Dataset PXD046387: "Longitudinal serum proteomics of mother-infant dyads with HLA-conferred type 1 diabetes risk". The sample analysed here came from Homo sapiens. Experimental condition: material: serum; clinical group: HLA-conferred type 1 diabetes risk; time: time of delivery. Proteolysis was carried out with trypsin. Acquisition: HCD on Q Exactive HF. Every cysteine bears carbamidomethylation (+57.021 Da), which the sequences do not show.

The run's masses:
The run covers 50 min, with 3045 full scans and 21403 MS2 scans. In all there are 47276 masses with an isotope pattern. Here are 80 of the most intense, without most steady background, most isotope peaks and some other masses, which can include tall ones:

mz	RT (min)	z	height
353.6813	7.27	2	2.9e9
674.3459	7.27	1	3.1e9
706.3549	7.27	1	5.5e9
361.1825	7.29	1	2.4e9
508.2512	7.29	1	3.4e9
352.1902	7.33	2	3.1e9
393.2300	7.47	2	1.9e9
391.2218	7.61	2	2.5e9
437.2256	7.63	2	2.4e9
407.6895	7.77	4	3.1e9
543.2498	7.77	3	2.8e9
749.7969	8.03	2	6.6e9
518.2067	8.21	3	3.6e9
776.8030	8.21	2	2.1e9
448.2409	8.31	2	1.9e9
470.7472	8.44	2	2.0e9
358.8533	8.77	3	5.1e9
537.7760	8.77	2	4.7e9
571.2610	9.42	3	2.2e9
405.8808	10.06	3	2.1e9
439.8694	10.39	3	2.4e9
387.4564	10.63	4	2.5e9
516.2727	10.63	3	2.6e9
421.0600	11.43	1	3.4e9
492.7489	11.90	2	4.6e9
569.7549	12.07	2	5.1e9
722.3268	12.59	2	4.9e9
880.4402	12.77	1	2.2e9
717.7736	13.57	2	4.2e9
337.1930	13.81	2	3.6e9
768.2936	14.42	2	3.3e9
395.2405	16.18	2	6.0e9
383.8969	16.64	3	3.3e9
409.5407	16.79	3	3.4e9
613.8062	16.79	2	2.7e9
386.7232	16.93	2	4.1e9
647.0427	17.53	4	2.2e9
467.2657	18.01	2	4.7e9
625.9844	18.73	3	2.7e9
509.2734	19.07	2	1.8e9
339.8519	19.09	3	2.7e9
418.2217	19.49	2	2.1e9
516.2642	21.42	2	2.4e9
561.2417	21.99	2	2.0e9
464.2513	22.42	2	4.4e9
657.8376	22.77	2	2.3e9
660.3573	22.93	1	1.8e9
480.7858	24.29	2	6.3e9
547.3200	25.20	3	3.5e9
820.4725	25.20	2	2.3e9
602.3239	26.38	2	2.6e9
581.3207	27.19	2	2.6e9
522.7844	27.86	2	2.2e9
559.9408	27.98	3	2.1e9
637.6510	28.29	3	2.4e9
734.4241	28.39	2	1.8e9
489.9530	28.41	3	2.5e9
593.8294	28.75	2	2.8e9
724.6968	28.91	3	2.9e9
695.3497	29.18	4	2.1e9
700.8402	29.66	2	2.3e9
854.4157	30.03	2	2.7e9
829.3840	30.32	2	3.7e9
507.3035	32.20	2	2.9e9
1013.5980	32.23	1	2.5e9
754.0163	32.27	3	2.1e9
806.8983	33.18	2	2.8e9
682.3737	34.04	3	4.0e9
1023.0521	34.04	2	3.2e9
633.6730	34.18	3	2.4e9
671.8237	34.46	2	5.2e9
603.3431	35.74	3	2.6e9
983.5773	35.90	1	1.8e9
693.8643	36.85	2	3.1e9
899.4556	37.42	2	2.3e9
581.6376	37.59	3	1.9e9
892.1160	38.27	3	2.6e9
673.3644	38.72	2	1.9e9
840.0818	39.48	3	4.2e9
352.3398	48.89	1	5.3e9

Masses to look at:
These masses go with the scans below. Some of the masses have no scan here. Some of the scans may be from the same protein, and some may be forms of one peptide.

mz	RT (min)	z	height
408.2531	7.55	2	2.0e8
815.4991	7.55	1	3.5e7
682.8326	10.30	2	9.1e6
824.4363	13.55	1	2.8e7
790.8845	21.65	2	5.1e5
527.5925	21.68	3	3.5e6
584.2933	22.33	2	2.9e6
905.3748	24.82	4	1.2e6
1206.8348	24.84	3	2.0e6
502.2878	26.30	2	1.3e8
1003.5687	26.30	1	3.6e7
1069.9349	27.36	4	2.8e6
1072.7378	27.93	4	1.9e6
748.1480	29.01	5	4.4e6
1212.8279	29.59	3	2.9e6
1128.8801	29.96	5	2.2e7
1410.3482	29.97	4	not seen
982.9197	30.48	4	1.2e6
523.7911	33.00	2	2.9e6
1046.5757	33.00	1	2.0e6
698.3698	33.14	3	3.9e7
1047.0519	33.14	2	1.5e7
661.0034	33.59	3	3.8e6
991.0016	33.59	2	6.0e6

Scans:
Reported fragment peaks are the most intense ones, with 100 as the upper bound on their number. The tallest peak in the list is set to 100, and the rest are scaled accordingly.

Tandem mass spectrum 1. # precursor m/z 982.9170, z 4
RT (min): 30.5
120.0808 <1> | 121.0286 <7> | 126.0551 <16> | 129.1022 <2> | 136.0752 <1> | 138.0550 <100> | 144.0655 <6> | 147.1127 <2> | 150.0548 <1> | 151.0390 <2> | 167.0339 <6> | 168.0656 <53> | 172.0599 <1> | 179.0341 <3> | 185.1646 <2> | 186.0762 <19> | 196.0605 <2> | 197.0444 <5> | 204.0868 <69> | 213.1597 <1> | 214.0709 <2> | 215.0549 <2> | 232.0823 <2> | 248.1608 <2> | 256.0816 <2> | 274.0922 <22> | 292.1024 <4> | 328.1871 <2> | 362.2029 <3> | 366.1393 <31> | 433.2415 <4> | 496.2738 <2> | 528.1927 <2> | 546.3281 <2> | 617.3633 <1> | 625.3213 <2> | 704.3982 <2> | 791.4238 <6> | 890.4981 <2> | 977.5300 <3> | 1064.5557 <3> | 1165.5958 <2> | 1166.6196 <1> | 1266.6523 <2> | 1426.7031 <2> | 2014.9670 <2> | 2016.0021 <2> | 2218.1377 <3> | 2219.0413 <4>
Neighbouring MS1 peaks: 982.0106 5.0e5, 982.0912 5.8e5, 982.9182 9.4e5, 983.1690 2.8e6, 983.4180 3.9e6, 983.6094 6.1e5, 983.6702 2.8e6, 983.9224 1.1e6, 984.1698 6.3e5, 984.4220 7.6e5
Best match: none found

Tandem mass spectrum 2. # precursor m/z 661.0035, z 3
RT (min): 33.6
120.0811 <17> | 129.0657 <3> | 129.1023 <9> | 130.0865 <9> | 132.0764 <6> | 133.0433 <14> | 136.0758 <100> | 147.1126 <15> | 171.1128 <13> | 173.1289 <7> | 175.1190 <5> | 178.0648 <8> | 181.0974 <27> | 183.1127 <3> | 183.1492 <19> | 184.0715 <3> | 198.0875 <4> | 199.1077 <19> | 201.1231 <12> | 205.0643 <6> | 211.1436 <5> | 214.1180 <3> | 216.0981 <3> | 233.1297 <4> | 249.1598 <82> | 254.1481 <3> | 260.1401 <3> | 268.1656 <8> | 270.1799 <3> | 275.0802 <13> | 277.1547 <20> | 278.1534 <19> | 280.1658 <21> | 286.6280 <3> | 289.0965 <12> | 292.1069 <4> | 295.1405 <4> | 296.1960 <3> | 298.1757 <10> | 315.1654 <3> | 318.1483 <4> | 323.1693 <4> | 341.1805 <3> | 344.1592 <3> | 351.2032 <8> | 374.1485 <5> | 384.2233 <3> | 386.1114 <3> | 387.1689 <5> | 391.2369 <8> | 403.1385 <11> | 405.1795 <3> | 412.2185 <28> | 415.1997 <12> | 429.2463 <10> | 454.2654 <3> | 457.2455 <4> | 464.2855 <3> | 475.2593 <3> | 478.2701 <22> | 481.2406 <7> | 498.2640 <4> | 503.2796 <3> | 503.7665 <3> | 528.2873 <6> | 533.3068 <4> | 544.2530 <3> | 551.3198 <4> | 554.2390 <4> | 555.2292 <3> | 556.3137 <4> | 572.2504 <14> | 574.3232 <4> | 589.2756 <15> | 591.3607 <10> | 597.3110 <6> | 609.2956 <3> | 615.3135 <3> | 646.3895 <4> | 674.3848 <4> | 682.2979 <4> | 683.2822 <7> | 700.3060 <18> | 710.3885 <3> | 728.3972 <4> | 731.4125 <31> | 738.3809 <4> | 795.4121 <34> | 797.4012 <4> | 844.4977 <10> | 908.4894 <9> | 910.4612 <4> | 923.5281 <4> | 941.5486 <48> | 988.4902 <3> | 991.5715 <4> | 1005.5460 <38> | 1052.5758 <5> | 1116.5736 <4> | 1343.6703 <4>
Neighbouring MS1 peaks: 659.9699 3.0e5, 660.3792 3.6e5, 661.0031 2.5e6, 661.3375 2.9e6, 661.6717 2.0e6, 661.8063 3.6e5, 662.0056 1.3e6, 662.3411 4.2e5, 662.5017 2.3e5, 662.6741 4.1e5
Best match: IYPTVNCQPLGM(ox)ISLMK (confidence 0.99)
Source protein: Kininogen-1 (KNG1, P01042)
Fragment ions: 136.0758 immonium Y | 249.1598 a2+ | 941.5486 y9-CH4SO+ | 1005.5460 y9+ | 795.4121 y7+ | 731.4125 y7-CH4SO+ | 412.2185 internal PTVN | 478.2701 y4+ | 280.1658 internal PTV-H2O | 277.1547 b2+ | 278.1534 y2+ | 700.3060 internal PTVNCQ | 147.1126 y1+ | 572.2504 internal PTVNC | 133.0433 immonium C(cam) | 415.1997 internal PLGM(ox) | 403.1385 internal NCQ | 844.4977 y8-CH4SO+ | 298.1757 internal PTV | 129.1023 y1-H2O+ | 908.4894 y8+ | 130.0865 y1-NH3+ | 268.1656 internal PLG | 391.2369 y3+ | 528.2873 internal PLGM(ox)I | 374.1485 internal VNC | 738.3809 y6+ | 318.1483 internal LGM(ox) | 1116.5736 y10-NH3+ | 457.2455 b4-H2O+ | 556.3137 b5-H2O+ | 574.3232 b5+ | 615.3135 internal PLGM(ox)IS | 405.1795 internal GM(ox)IS | 315.1654 internal TVN | 503.2796 y9++ | 475.2593 b4+

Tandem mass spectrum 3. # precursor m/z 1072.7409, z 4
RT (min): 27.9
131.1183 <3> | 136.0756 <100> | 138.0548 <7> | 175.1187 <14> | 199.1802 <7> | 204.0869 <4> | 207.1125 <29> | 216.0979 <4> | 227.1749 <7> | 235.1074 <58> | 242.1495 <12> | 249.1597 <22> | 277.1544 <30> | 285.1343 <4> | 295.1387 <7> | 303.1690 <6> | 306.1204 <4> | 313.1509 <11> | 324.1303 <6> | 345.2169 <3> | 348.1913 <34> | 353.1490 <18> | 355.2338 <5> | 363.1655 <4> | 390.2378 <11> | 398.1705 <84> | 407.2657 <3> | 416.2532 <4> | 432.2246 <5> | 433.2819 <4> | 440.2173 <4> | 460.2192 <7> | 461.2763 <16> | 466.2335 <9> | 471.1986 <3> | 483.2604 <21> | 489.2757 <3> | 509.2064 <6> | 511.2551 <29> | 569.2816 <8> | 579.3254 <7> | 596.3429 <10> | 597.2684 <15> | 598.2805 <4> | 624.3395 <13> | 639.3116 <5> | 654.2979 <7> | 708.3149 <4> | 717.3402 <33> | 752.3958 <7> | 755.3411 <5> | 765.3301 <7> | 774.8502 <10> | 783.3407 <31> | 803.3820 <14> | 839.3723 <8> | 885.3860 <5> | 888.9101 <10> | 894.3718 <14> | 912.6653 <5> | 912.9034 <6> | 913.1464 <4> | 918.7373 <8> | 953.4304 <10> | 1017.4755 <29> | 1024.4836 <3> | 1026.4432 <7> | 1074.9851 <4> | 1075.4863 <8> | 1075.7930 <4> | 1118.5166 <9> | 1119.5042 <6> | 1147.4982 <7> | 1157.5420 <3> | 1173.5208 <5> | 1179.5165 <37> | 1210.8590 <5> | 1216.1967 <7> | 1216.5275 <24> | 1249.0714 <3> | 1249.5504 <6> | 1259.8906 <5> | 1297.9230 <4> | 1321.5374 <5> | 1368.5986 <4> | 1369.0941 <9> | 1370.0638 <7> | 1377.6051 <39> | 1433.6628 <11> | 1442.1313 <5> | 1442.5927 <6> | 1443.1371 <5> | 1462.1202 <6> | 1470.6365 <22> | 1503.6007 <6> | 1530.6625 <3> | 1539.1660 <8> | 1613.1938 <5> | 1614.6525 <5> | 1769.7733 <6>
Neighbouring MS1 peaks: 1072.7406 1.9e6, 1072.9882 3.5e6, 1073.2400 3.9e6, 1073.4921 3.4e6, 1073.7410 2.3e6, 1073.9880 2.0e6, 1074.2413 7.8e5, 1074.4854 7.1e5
Best match: YAYLLQPSQFHGEPCNFSDKEVEDCVTNRPCGSQVR (confidence 0.99)
Source protein: Complement component C8 beta chain (C8B, P07358)
Fragment ions: 136.0756 immonium Y | 398.1705 b3+ | 235.1074 b2+ | 1377.6051 y23++ | 1179.5165 y30+++ | 348.1913 internal AYL | 717.3402 y12++ | 277.1544 internal YL | 511.2551 b4+ | 207.1125 a2+ | 1017.4755 y17++ | 1470.6365 y25++ | 249.1597 internal YL-CO | 483.2604 a4+ | 461.2763 internal AYLL | 803.3820 y7+ | 175.1187 y1+ | 624.3395 b5+ | 242.1495 internal LQ | 313.1509 internal QPS | 390.2378 internal YLL | 1433.6628 y12+ | 774.8502 y13++ | 596.3429 a5+ | 953.4304 b16++ | 888.9101 y15++ | 1118.5166 y19++ | 1369.0941 y23-NH3++ | 1539.1660 y26++ | 918.7373 y23+++ | 1075.4863 y18++ M+1 | 839.3723 y14++ | 460.2192 internal PSQF | 1026.4432 y26+++ | 654.2979 internal PSQFHG | 295.1387 internal QPS-H2O | 752.3958 b6+ | 227.1749 internal LL | 199.1802 internal LL-CO | 324.1303 internal HGE | 1462.1202 y25-NH3++ | 1442.1313 y24++ | 1259.8906 y32+++ | 355.2338 internal LLQ | 363.1655 internal SQF | 216.0979 internal SQ | 285.1343 internal FH | 306.1204 internal HGE-H2O | 1368.5986 y23-H2O++ | 1074.9851 y18++ | 471.1986 internal FHGE | 489.2757 y4+ | 1249.0714 y21++ | 1157.5420 y10-NH3+

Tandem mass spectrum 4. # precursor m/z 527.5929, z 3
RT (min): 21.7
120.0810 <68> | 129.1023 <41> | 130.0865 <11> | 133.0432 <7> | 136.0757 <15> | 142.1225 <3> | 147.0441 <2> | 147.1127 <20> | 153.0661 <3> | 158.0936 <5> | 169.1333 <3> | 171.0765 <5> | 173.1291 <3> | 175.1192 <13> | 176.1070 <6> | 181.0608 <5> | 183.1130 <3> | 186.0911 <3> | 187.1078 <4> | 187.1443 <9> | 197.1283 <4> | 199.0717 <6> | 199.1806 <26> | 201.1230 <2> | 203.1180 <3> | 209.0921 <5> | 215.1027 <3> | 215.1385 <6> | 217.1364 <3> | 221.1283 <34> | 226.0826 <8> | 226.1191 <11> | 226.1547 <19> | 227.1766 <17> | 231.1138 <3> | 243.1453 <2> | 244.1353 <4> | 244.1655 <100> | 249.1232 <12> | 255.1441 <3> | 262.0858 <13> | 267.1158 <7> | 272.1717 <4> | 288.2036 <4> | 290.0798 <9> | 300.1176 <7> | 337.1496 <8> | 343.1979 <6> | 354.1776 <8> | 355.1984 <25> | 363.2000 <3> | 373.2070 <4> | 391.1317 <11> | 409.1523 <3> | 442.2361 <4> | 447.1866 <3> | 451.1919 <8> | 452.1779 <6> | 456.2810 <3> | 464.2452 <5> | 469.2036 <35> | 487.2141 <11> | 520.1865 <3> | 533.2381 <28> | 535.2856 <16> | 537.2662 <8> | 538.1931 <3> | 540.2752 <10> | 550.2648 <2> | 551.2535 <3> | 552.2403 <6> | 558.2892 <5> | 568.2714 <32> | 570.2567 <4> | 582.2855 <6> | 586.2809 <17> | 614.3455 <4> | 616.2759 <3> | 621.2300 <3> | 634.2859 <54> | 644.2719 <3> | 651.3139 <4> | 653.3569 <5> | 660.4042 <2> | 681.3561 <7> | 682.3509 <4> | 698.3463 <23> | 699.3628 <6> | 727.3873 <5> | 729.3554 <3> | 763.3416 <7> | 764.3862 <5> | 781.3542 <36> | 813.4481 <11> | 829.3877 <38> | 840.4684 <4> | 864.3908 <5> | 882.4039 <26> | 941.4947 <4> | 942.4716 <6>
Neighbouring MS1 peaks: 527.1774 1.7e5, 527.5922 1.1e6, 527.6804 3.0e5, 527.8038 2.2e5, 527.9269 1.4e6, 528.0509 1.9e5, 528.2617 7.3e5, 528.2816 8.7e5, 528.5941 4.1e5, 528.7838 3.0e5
Best match: ENKDVLTFTCEPK (confidence 0.99)
Source protein: Pregnancy-specific beta-1-glycoprotein 4 (PSG4, Q00888)
Fragment ions: 244.1655 y2+ | 120.0810 immonium F | 634.2859 y5+ | 129.1023 y1-H2O+ | 781.3542 y6+ | 469.2036 b4-H2O+ | 221.1283 internal TF-CO | 568.2714 b5-H2O+ | 533.2381 y4+ | 882.4039 y7+ | 355.1984 y3-H2O+ | 147.1127 y1+ | 226.1547 y2-H2O+ | 586.2809 b5+ | 262.0858 internal TC | 249.1232 internal TF | 130.0865 y1-NH3+ | 487.2141 b4+ | 187.1443 internal LT-CO | 290.0798 internal CE | 226.0826 b2-H2O+ | 354.1776 b3-H2O+ | 681.3561 b6-H2O+ | 763.3416 y6-H2O+ | 133.0432 immonium C(cam) | 215.1385 internal LT | 343.1979 internal KDV | 699.3628 b6+ | 864.3908 y7-H2O+ | 558.2892 a5+ | 187.1078 y3++ | 373.2070 y3+ | 197.1283 internal LT-H2O | 456.2810 internal KDVL | 616.2759 y5-H2O+ | 215.1027 internal DV | 409.1523 internal FTC | 231.1138 internal TF-H2O | 538.1931 internal FTCE | 243.1453 internal NK

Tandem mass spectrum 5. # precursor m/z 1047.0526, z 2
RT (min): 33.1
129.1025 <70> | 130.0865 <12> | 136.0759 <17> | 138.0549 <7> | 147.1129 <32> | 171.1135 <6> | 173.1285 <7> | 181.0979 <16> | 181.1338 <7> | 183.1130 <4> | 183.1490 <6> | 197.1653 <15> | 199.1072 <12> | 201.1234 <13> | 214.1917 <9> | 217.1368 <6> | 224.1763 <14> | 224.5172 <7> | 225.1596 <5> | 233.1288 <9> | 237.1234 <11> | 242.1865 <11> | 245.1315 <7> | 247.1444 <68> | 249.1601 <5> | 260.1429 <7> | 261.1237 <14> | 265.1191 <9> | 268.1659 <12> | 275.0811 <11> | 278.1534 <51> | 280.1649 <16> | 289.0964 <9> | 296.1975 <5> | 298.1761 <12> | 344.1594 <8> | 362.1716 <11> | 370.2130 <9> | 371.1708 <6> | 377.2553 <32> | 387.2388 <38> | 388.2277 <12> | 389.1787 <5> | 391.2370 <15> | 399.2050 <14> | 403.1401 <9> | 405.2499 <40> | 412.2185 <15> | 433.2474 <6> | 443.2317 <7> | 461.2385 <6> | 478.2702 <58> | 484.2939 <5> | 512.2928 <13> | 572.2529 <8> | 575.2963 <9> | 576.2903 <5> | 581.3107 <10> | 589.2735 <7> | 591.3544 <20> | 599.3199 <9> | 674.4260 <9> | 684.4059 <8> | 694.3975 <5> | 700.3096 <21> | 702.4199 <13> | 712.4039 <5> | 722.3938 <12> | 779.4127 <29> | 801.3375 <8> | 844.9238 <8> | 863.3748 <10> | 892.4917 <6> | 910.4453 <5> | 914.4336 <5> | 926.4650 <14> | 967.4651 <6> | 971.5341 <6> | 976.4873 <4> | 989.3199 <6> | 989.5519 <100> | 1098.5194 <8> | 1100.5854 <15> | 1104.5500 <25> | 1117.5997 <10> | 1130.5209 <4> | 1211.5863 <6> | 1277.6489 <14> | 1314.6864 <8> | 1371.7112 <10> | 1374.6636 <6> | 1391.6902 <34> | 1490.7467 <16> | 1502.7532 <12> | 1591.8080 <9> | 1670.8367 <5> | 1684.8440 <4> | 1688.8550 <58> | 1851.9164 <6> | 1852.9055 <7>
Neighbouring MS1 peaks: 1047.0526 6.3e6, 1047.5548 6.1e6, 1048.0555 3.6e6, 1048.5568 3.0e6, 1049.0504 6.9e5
Against scan 2, this peptide measures about 112.10 Da heavier. Shared peaks include scan 2's y1+, y2+, y3+ and y4+.
Best match: KIYPTVNCQPLGMISLMK (confidence 0.99)
Source protein: Kininogen-1 (KNG1, P01042)
Fragment ions: 989.5519 y9+ | 129.1025 y1-H2O+ | 478.2702 y4+ | 1688.8550 y15+ | 278.1534 y2+ | 405.2499 b3+ | 387.2388 b3-H2O+ | 1391.6902 y12+ | 377.2553 a3+ | 147.1129 y1+ | 779.4127 y7+ | 1104.5500 b9+ | 700.3096 internal PTVNCQ | 591.3544 y5+ | 136.0759 immonium Y | 280.1649 internal PTV-H2O | 1490.7467 y13+ | 181.0979 internal PT-H2O | 391.2370 y3+ | 412.2185 internal PTVN | 1100.5854 y10-NH3+ | 261.1237 y2-NH3+ | 399.2050 internal PLGM | 1277.6489 y11+ | 224.1763 b2-H2O+ | 926.4650 y16++ | 201.1234 internal TV | 512.2928 internal PLGMI | 702.4199 b6+ | 268.1659 internal PLG | 130.0865 y1-NH3+ | 722.3938 y6+ | 199.1072 internal PT | 1502.7532 b13+ | 388.2277 b3-NH3+ | 298.1761 internal PTV | 362.1716 internal YPT | 275.0811 internal NC | 242.1865 b2+ | 1371.7112 b12+ | 1591.8080 y14+ | 599.3199 internal PLGMIS | 403.1401 internal NCQ | 674.4260 a6+ | 289.0964 internal CQ | 214.1917 a2+ | 844.9238 y15++ | 572.2529 internal PTVNC | 344.1594 internal YPT-H2O | 1314.6864 b11+ | 684.4059 b6-H2O+ | 173.1285 internal TV-CO | 1852.9055 y16+ M+1 | 245.1315 internal MI | 260.1429 y2-H2O+ | 217.1368 internal MI-CO | 1374.6636 y12-NH3+ | 892.4917 y8+ | 461.2385 y4-NH3+ | 171.1135 internal LG | 971.5341 y9-H2O+ | 1851.9164 y16+ | 484.2939 b4-H2O+ | 225.1596 b2-NH3+ | 1670.8367 y15-H2O+ | 183.1130 internal TV-H2O | 1684.8440 b15-H2O+ | 976.4873 b8+

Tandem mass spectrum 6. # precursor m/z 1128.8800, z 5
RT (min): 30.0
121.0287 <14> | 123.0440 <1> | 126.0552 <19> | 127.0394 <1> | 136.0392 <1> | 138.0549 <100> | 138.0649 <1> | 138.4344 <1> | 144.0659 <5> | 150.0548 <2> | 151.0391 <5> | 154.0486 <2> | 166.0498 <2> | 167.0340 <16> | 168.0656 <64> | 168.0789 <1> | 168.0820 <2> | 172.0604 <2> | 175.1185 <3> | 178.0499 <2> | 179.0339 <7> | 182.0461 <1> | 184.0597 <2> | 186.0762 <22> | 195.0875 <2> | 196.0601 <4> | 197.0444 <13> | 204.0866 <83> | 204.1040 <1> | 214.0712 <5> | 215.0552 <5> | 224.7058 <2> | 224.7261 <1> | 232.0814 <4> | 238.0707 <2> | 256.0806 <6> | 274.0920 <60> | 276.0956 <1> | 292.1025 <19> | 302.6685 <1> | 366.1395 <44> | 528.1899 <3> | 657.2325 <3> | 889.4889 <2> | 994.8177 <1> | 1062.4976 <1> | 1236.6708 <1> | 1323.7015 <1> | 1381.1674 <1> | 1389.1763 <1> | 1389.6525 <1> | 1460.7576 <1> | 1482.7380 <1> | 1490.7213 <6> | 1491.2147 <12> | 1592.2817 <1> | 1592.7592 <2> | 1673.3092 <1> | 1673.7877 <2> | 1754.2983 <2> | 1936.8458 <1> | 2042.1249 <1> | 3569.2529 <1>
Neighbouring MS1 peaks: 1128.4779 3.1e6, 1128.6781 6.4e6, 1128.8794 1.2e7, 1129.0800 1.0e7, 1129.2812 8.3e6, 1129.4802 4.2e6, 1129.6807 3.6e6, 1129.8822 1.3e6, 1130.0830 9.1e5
Best match: HGIQYFNN(HexNAc5Hex6NeuAc3)NTQHSSLFMLNEVKR isolated at M+2 (confidence 0.90)
Source protein: Kininogen-1 (KNG1, P01042)
Fragment ions: 138.0549 HexNAc fragment | 204.0866 HexNAc | 168.0656 HexNAc-2H2O | 274.0920 NeuAc-H2O | 366.1395 HexHexNAc | 186.0762 HexNAc-H2O | 292.1025 NeuAc | 1491.2147 Y1++ M+1 | 1490.7213 Y1++ | 144.0659 HexNAc fragment | 175.1185 y1+ | 657.2325 HexHexNAcNeuAc | 528.1899 Hex2HexNAc | 195.0875 b2+ | 1754.2983 Y4++ | 889.4889 y7+ | 1323.7015 y11+ | 1460.7576 y12+ | 1389.1763 Y0++ | 1236.6708 y10+

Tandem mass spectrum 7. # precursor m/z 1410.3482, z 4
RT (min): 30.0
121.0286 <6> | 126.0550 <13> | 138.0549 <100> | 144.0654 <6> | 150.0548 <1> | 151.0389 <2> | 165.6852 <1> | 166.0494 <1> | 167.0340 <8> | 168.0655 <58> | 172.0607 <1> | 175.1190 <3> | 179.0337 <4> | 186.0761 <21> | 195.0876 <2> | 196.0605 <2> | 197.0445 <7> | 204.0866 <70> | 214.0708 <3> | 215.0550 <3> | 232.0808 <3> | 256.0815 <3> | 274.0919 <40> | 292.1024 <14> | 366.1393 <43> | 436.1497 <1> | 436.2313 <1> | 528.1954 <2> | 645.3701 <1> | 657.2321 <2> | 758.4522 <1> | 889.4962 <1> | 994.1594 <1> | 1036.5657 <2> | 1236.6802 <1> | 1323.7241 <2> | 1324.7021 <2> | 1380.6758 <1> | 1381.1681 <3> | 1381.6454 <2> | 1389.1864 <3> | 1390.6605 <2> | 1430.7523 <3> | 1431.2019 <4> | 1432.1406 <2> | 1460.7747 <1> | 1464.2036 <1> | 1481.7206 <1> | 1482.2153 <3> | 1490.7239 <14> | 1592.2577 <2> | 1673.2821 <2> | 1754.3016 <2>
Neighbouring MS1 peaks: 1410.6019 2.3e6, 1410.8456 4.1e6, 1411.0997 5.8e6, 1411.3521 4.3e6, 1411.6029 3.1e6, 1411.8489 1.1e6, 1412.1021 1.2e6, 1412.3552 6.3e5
Best match: HGIQYFNN(HexNAc5Hex6NeuAc3)NTQHSSLFMLNEVKR (confidence 0.90)
Source protein: Kininogen-1 (KNG1, P01042)
Fragment ions: 138.0549 HexNAc fragment | 204.0866 HexNAc | 168.0655 HexNAc-2H2O | 366.1393 HexHexNAc | 274.0919 NeuAc-H2O | 186.0761 HexNAc-H2O | 1490.7239 Y1++ | 292.1024 NeuAc | 144.0654 HexNAc fragment | 1389.1864 Y0++ | 175.1190 y1+ | 657.2321 HexHexNAcNeuAc | 1673.2821 Y3++ | 1592.2577 Y2++ | 1323.7241 y11+ | 1036.5657 y8+ | 528.1954 Hex2HexNAc | 195.0876 b2+ | 1460.7747 y12+ | 1236.6802 y10+ | 889.4962 y7+ | 994.1594 Y1+++ | 645.3701 y5+ | 758.4522 y6+ | 436.2313 b4+

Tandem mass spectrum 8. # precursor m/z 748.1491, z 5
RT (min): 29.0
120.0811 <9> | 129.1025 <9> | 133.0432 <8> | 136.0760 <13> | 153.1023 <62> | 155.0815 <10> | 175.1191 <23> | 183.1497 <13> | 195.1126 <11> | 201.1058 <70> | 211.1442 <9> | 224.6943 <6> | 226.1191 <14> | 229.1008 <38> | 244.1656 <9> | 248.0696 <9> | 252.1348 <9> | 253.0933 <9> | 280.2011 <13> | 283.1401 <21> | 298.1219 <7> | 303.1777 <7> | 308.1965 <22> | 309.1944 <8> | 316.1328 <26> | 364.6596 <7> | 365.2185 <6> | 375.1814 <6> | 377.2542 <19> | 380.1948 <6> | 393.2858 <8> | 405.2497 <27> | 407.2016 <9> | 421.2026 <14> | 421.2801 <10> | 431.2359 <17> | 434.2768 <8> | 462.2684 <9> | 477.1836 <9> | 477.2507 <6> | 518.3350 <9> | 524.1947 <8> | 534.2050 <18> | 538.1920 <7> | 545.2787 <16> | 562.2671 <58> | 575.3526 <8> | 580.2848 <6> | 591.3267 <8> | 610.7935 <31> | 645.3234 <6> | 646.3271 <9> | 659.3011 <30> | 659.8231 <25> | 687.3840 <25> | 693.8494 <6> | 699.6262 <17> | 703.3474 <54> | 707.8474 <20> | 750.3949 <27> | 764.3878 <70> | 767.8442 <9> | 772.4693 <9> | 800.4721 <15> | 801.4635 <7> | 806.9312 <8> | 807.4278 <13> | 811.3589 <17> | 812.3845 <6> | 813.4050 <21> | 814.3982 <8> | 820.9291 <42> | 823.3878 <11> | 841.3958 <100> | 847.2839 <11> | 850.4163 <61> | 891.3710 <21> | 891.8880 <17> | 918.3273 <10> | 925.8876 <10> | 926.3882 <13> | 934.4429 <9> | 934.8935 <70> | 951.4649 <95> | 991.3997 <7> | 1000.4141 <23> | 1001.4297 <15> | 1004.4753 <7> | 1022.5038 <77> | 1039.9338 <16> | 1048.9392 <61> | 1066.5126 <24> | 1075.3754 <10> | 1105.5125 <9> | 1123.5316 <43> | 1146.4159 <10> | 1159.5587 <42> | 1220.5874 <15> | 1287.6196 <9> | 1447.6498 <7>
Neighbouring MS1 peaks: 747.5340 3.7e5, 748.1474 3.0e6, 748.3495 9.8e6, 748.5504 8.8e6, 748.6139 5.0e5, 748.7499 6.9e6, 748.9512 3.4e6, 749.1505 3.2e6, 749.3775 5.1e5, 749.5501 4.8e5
Best match: DHSHGPPLPQGPPPLLPMSCSSCQHATFGTNGAQR (confidence 0.99)
Source protein: Histidine-rich glycoprotein (HRG, P04196)
Fragment ions: 841.3958 b8+ | 951.4649 y9+ | 1022.5038 y10+ | 934.8935 y17++ | 201.1058 internal PM-CO | 764.3878 b15++ | 1048.9392 y19++ | 850.4163 y8+ | 562.2671 b11++ | 703.3474 y7+ | 1123.5316 b11+ | 820.9291 b16++ | 1159.5587 y11+ | 229.1008 internal PM | 610.7935 b12++ | 405.2497 internal PPLP | 316.1328 b6++ | 1066.5126 b10+ | 1000.4141 y18++ | 175.1191 y1+ | 308.1965 internal PPL | 891.3710 y16++ | 283.1401 internal PQG | 813.4050 a8+ | 707.8474 b14++ | 534.2050 b5+ | 811.3589 y15++ | 699.6262 y19+++ | 431.2359 y4+ | 1039.9338 y19-H2O++ | 545.2787 y5+ | 1220.5874 b12+ | 226.1191 internal PQ | 421.2026 b8++ | 183.1497 internal PL-CO | 926.3882 y17-H2O++ M+1 | 195.1126 internal PP | 823.3878 b8-H2O+ | 155.0815 internal GP | 925.8876 y17-H2O++ | 421.2801 internal PPLL | 646.3271 y6+ | 120.0811 immonium F | 253.0933 b2+ | 211.1442 internal PL | 518.3350 internal PPPLL | 477.1836 b4+ | 252.1348 internal GPP | 767.8442 y14++ | 248.0696 internal SC | 934.4429 y9-NH3+ | 1287.6196 y12+ | 1105.5125 b11-H2O+ | 133.0432 immonium C(cam) | 364.6596 b7++ | 991.3997 y18-H2O++ | 1447.6498 y13+ | 303.1777 y2+ | 580.2848 y11++ | 375.1814 b11+++ | 365.2185 internal GPPL | 380.1948 internal PQGP

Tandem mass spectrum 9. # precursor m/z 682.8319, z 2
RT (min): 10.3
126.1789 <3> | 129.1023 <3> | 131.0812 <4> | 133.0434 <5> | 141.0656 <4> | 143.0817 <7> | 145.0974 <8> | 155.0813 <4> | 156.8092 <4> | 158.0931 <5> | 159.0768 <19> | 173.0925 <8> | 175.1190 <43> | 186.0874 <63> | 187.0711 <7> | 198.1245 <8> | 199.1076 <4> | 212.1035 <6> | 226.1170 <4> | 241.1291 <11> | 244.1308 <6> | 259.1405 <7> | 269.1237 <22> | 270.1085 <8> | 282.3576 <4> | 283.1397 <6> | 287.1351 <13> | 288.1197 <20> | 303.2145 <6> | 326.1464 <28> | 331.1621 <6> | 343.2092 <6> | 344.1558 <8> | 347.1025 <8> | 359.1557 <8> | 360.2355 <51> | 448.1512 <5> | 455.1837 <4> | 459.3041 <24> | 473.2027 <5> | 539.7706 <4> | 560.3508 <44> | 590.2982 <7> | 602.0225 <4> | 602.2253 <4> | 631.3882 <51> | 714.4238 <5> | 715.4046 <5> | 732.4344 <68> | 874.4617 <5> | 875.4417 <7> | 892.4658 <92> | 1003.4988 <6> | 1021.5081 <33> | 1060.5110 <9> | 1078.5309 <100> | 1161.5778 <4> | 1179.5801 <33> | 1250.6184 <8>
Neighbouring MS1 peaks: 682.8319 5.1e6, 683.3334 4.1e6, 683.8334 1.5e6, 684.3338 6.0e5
Best match: (carb)-AATGECTATVGKR (confidence 0.90)
Source protein: Kininogen-1 (KNG1, P01042)
Fragment ions: 1078.5309 y10+ | 892.4658 y8+ | 732.4344 y7+ | 186.0874 b2+ | 631.3882 y6+ | 360.2355 y3+ | 560.3508 y5+ | 175.1190 y1+ | 1179.5801 y11+ | 1021.5081 y9+ | 326.1464 b4-H2O+ | 459.3041 y4+ | 269.1237 b3-H2O+ | 288.1197 internal TGE | 159.0768 internal TG | 287.1351 b3+ | 1060.5110 y10-H2O+ | 173.0925 internal AT | 359.1557 internal ATGE | 145.0974 internal AT-CO | 270.1085 internal TGE-H2O | 347.1025 internal GEC | 344.1558 b4+ | 1250.6184 y12+ | 590.2982 y11++ | 187.0711 internal GE | 259.1405 a3+ | 875.4417 y8-NH3+ | 303.2145 y2+ | 343.2092 y3-NH3+ | 1003.4988 y9-H2O+ | 158.0931 a2+ | 714.4238 y7-H2O+ | 133.0434 immonium C(cam) | 448.1512 internal TGEC | 473.2027 b5+ | 874.4617 y8-H2O+ | 715.4046 y7-NH3+ | 539.7706 y10++ | 131.0812 internal TG-CO | 141.0656 internal TG-H2O | 155.0813 internal AT-H2O | 455.1837 b5-H2O+ | 1161.5778 y11-H2O+

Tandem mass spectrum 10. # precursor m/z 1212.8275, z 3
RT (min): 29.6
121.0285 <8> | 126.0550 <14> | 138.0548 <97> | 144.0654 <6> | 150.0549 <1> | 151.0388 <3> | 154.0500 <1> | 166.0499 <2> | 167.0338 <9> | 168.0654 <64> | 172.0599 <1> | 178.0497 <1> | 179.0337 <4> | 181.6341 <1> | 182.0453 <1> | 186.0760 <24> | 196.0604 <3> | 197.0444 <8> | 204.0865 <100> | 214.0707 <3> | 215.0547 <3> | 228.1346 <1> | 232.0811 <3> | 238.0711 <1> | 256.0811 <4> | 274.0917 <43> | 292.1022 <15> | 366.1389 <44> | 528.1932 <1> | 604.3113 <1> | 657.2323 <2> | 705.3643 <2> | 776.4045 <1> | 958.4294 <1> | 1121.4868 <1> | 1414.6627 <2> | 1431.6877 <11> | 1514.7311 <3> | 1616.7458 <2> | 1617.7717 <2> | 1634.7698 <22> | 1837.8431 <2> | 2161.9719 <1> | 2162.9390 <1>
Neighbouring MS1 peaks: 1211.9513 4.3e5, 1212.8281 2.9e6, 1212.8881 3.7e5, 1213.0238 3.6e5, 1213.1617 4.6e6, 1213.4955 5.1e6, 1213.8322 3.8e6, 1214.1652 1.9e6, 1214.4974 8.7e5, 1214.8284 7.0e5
Best match: LNAENN(HexNAc4Hex5NeuAc2)ATFYFK (confidence 0.90)
Source protein: Kininogen-1 (KNG1, P01042)
Fragment ions: 204.0865 HexNAc | 138.0548 HexNAc fragment | 168.0654 HexNAc-2H2O | 366.1389 HexHexNAc | 274.0917 NeuAc-H2O | 186.0760 HexNAc-H2O | 1634.7698 Y1+ | 292.1022 NeuAc | 1431.6877 Y0+ | 144.0654 HexNAc fragment | 705.3643 y5+ | 657.2323 HexHexNAcNeuAc | 1837.8431 Y2+ | 2161.9719 Y4+ | 528.1932 Hex2HexNAc | 1121.4868 b10-NH3+ | 958.4294 b9-NH3+ | 776.4045 y6+ | 604.3113 y4+ | 228.1346 b2+

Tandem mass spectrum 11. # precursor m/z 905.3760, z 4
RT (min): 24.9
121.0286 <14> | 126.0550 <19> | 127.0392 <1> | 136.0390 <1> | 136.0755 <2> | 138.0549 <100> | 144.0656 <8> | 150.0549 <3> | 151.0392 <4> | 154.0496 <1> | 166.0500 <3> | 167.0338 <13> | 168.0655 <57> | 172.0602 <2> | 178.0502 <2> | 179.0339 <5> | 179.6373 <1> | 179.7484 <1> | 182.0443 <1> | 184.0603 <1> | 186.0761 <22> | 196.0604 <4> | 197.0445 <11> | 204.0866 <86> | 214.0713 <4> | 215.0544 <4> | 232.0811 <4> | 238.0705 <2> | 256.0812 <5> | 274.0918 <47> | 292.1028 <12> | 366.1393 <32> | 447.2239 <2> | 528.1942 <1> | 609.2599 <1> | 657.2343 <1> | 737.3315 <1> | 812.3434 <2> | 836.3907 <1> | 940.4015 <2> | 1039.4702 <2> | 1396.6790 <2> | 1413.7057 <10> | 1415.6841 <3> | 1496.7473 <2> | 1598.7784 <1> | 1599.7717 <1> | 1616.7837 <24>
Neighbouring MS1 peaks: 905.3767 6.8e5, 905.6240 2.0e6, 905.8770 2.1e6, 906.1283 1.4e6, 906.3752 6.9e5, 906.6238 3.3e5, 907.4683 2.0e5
Best match: ITYSIVQTN(HexNAc4Hex5NeuAc2)CSK (confidence 0.90)
Source protein: Kininogen-1 (KNG1, P01042)
Fragment ions: 138.0549 HexNAc fragment | 204.0866 HexNAc | 168.0655 HexNAc-2H2O | 274.0918 NeuAc-H2O | 366.1393 HexHexNAc | 1616.7837 Y1+ | 186.0761 HexNAc-H2O | 292.1028 NeuAc | 1413.7057 Y0+ | 144.0656 HexNAc fragment | 136.0755 immonium Y | 447.2239 b4-H2O+ | 657.2343 HexHexNAcNeuAc | 528.1942 Hex2HexNAc | 737.3315 y6+ | 609.2599 y5+ | 836.3907 y7+

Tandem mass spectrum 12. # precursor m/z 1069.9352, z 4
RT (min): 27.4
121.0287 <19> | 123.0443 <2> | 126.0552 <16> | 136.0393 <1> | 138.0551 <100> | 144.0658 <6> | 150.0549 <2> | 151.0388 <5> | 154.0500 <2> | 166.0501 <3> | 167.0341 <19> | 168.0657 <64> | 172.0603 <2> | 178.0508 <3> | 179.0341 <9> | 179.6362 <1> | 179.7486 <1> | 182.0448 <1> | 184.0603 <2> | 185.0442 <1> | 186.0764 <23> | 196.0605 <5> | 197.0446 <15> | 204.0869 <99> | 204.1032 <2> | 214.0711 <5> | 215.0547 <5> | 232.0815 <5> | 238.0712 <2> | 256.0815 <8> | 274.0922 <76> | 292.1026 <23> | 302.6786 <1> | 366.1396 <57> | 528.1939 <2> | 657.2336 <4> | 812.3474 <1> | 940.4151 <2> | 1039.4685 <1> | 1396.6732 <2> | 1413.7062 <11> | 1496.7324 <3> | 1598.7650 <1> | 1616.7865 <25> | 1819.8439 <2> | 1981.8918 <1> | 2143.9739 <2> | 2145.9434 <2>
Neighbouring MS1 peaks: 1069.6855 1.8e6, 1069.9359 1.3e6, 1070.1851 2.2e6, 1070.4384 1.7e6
Best match: none found

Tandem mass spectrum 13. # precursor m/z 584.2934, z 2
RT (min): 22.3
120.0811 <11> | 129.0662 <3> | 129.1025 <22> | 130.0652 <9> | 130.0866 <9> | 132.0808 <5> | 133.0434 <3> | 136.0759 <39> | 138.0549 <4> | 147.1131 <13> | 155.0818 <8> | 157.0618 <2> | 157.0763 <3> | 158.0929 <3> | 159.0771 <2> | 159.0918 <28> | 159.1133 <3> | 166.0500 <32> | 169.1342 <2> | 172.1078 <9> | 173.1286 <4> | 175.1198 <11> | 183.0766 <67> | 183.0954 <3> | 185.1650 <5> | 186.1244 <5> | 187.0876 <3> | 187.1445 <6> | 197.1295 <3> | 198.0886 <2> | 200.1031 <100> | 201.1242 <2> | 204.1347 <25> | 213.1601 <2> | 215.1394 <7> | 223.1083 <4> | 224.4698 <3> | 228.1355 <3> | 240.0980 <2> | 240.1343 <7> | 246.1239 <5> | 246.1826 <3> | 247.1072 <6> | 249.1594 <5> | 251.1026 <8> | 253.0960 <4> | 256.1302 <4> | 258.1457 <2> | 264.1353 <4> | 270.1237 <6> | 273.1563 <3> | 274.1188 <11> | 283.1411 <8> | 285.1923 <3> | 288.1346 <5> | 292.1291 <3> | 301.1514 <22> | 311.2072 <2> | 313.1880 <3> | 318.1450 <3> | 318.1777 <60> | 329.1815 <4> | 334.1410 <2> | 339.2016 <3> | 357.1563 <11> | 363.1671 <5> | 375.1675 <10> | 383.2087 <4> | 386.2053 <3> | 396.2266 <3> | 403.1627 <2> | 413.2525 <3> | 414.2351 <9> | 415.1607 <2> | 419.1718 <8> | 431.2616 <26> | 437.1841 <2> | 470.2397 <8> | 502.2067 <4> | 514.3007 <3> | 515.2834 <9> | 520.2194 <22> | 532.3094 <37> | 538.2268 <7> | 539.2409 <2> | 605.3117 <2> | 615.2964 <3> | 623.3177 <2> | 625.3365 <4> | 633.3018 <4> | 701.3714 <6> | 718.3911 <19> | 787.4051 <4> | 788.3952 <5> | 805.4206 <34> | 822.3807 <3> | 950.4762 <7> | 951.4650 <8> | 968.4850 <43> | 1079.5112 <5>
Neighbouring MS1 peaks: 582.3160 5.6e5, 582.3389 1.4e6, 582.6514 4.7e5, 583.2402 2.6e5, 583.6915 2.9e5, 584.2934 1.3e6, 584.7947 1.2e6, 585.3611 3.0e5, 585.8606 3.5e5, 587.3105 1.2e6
Best match: AQYSWTINGK (confidence 0.99)
Source protein: Pregnancy-specific beta-1-glycoprotein 4 (PSG4, Q00888) (or a close relative)
Fragment ions: 200.1031 b2+ | 183.0766 b2-NH3+ | 318.1777 y3+ | 968.4850 y8+ | 136.0759 immonium Y | 532.3094 y5+ | 805.4206 y7+ | 159.0918 immonium W | 431.2616 y4+ | 204.1347 y2+ | 301.1514 y3-NH3+ | 129.1025 y1-H2O+ | 718.3911 y6+ | 147.1131 y1+ | 274.1188 internal SW | 357.1563 internal SWT-H2O | 375.1675 internal SWT | 414.2351 y4-NH3+ | 130.0866 y1-NH3+ | 172.1078 a2+ | 515.2834 y5-NH3+ | 419.1718 internal YSW-H2O | 951.4650 y8-NH3+ | 251.1026 internal YS | 538.2268 internal YSWT | 215.1394 internal TI | 950.4762 y8-H2O+ | 270.1237 internal WT-H2O | 187.1445 internal TI-CO | 1079.5112 y9-NH3+ | 363.1671 b3+ | 788.3952 y7-NH3+ | 186.1244 y2-H2O+ | 246.1239 internal SW-CO | 288.1346 internal WT | 223.1083 internal YS-CO | 787.4051 y7-H2O+ | 329.1815 internal TIN | 264.1353 internal QY-CO | 292.1291 internal QY | 197.1295 internal TI-H2O | 514.3007 y5-H2O+ | 228.1355 internal IN | 386.2053 internal TING | 413.2525 y4-H2O+ | 437.1841 internal YSW | 258.1457 y5-NH3++

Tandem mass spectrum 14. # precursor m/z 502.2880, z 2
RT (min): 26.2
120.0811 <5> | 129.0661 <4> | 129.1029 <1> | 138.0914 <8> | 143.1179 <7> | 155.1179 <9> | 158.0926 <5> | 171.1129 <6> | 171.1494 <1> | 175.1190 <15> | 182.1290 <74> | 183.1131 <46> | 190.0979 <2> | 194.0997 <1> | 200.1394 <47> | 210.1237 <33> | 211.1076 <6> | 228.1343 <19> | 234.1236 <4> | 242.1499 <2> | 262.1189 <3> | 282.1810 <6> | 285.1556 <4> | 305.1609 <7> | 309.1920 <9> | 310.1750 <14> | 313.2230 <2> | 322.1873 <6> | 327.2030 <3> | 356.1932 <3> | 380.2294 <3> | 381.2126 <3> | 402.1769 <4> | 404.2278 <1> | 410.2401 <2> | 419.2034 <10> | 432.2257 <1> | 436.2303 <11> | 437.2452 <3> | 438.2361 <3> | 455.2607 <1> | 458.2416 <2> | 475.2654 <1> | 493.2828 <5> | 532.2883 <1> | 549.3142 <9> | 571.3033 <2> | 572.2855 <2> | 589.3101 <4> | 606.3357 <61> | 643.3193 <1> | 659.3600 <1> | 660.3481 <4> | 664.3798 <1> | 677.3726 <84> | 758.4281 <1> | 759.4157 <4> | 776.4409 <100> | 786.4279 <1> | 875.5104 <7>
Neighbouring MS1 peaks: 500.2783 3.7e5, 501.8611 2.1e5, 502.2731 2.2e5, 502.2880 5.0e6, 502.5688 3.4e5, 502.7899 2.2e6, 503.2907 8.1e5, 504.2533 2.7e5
Best match: QVVAGLNFR (confidence 0.99)
Source protein: Kininogen-1 (KNG1, P01042)
Fragment ions: 776.4409 y7+ | 677.3726 y6+ | 606.3357 y5+ | 200.1394 a2+ | 210.1237 b2-H2O+ | 228.1343 b2+ | 175.1190 y1+ | 310.1750 b3-NH3+ | 436.2303 y3+ | 419.2034 y3-NH3+ | 309.1920 b3-H2O+ | 549.3142 y4+ | 875.5104 y8+ | 305.1609 y2-NH3+ | 143.1179 internal VA-CO | 171.1129 internal VA | 322.1873 y2+ | 211.1076 b2-NH3+ | 493.2828 precursor-H2O++ | 120.0811 immonium F | 158.0926 y1-NH3+ | 234.1236 internal NF-CO | 285.1556 internal GLN | 660.3481 y6-NH3+ | 129.0661 internal AG | 589.3101 y5-NH3+ | 759.4157 y7-NH3+ | 262.1189 internal NF | 438.2361 b5-NH3+ | 327.2030 b3+ | 381.2126 b4-NH3+ | 356.1932 internal AGLN | 380.2294 b4-H2O+ | 242.1499 internal AGL | 664.3798 b7-H2O+ | 455.2607 b5+ | 532.2883 y4-NH3+ | 432.2257 internal GLNF

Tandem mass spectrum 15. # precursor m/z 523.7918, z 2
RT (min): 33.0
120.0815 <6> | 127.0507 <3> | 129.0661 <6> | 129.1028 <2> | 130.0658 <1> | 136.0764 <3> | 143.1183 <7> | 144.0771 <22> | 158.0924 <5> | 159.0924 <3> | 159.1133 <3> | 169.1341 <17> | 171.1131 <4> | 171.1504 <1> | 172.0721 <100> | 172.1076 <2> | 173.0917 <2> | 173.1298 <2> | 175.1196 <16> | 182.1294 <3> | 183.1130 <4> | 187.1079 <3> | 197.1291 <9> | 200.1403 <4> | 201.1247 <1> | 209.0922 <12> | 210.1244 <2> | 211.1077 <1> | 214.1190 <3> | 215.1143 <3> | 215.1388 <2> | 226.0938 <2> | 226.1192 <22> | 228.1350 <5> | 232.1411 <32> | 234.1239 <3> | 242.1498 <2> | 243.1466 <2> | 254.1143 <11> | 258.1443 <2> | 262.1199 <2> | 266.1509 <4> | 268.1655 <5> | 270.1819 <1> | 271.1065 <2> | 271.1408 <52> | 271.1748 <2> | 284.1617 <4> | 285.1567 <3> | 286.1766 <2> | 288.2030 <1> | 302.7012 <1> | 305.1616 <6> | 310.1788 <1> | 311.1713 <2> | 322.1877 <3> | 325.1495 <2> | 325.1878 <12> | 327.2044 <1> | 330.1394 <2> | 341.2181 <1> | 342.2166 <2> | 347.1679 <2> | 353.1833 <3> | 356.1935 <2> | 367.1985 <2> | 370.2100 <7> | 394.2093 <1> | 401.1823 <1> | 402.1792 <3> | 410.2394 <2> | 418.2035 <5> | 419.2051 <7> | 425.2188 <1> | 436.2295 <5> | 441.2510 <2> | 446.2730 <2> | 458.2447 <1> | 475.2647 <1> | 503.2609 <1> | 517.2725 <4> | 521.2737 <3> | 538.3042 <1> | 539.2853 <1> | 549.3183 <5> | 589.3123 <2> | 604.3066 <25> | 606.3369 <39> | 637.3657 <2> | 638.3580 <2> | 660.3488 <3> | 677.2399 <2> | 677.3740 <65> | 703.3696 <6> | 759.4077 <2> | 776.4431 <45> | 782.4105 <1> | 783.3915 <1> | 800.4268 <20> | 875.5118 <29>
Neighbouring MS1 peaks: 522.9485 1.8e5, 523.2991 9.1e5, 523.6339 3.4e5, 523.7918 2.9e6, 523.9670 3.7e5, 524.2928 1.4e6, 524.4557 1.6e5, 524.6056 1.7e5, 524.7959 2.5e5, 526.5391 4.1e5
Relative to scan 14, the neutral mass is about 43.01 Da heavier. The peaks in common include scan 14's y1+, y2+, y3+, y4+, y5+, y6+, y7+ and y8+. Moved by the same mass: scan 14's b2+ to 271.1408, b3+ to 370.2100.
Best match: (carb)-QVVAGLNFR (confidence 0.90)
Source protein: Kininogen-1 (KNG1, P01042)
Fragment ions: 172.0721 b1+ | 677.3740 y6+ | 271.1408 b2+ | 776.4431 y7+ | 606.3369 y5+ | 875.5118 y8+ | 144.0771 a1+ | 175.1196 y1+ | 254.1143 b2-NH3+ | 370.2100 b3+ | 143.1183 internal VA-CO | 419.2051 y3-NH3+ | 120.0815 immonium F | 305.1616 y2-NH3+ | 129.0661 internal AG | 158.0924 y1-NH3+ | 436.2295 y3+ | 549.3183 y4+ | 228.1350 internal LN | 200.1403 internal LN-CO | 171.1131 internal VA | 353.1833 b3-NH3+ | 285.1567 internal GLN | 322.1877 y2+ | 234.1239 internal NF-CO | 660.3488 y6-NH3+ | 589.3123 y5-NH3+ | 242.1498 internal AGL | 342.2166 a3+ | 356.1935 internal AGLN | 243.1466 a2+ | 441.2510 b4+ | 262.1199 internal NF | 327.2044 internal VVAG | 270.1819 internal VVA | 341.2181 internal VAGL

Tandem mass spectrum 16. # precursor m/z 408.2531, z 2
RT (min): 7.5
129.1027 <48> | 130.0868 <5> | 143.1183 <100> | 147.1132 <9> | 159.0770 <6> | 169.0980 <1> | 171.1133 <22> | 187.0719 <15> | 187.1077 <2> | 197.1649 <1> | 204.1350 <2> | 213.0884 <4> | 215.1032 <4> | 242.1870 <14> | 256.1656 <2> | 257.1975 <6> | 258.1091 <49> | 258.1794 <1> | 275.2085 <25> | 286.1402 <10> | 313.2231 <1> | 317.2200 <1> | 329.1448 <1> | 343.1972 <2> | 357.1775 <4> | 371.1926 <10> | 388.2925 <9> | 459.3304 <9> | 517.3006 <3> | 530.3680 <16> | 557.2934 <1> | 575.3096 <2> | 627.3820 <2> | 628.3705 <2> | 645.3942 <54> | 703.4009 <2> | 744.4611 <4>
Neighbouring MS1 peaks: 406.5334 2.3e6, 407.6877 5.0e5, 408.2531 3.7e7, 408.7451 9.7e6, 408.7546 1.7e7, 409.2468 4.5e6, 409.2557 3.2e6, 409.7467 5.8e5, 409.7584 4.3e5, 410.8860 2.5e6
Best match: AVDAALKK (confidence 0.99)
Source protein: Kininogen-1 (KNG1, P01042)
Fragment ions: 143.1183 a2+ | 645.3942 y6+ | 258.1091 internal DAA | 129.1027 y1-H2O+ | 275.2085 y2+ | 171.1133 b2+ | 530.3680 y5+ | 187.0719 internal DA | 242.1870 internal LK | 286.1402 b3+ | 371.1926 internal DAAL | 147.1132 y1+ | 388.2925 y3+ | 459.3304 y4+ | 159.0770 internal DA-CO | 257.1975 y2-H2O+ | 130.0868 y1-NH3+ | 215.1032 internal VD | 744.4611 y7+ | 357.1775 b4+ | 627.3820 y6-H2O+ | 628.3705 y6-NH3+ | 187.1077 internal VD-CO | 256.1656 internal AAL | 258.1794 y2-NH3+ | 313.2231 internal ALK

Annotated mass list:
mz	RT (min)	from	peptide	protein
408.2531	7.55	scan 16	AVDAALKK	KNG1
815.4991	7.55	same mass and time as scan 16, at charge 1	AVDAALKK	KNG1
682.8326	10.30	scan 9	(carb)-AATGECTATVGKR	KNG1
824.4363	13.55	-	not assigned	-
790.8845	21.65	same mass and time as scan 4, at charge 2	ENKDVLTFTCEPK	PSG4
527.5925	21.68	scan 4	ENKDVLTFTCEPK	PSG4
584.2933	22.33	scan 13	AQYSWTINGK	PSG4 (or a close relative)
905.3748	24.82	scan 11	ITYSIVQTN(HexNAc4Hex5NeuAc2)CSK	KNG1
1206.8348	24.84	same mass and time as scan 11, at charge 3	ITYSIVQTN(HexNAc4Hex5NeuAc2)CSK	KNG1
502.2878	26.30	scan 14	QVVAGLNFR	KNG1
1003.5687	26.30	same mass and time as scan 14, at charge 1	QVVAGLNFR	KNG1
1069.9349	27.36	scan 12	not assigned	-
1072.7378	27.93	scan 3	YAYLLQPSQFHGEPCNFSDKEVEDCVTNRPCGSQVR	C8B
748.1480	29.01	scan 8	DHSHGPPLPQGPPPLLPMSCSSCQHATFGTNGAQR	HRG
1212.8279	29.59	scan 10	LNAENN(HexNAc4Hex5NeuAc2)ATFYFK	KNG1
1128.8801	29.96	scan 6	HGIQYFNN(HexNAc5Hex6NeuAc3)NTQHSSLFMLNEVKR isolated at M+2	KNG1
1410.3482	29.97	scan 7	HGIQYFNN(HexNAc5Hex6NeuAc3)NTQHSSLFMLNEVKR	KNG1
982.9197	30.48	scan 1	not assigned	-
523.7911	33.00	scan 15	(carb)-QVVAGLNFR	KNG1
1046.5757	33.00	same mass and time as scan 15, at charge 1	(carb)-QVVAGLNFR	KNG1
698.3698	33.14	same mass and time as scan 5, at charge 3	KIYPTVNCQPLGMISLMK	KNG1
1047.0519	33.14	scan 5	KIYPTVNCQPLGMISLMK	KNG1
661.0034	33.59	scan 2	IYPTVNCQPLGM(ox)ISLMK	KNG1
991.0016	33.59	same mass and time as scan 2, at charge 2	IYPTVNCQPLGM(ox)ISLMK	KNG1

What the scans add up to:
- Scans 2, 5, 6, 7, 9, 10, 11, 14, 15 and 16: 8 peptides of Kininogen-1 (KNG1, P01042). These scans cover residues 36-43, 102-114, 162-184, 188-208, 289-300 and 363-380 of its 644 residues.
- Scans 4 and 13: 2 peptides of Pregnancy-specific beta-1-glycoprotein 4 (PSG4, Q00888). These scans cover residues 253-265 and 362-371 of its 419 residues. 1 of the peptides could also come from a close relative.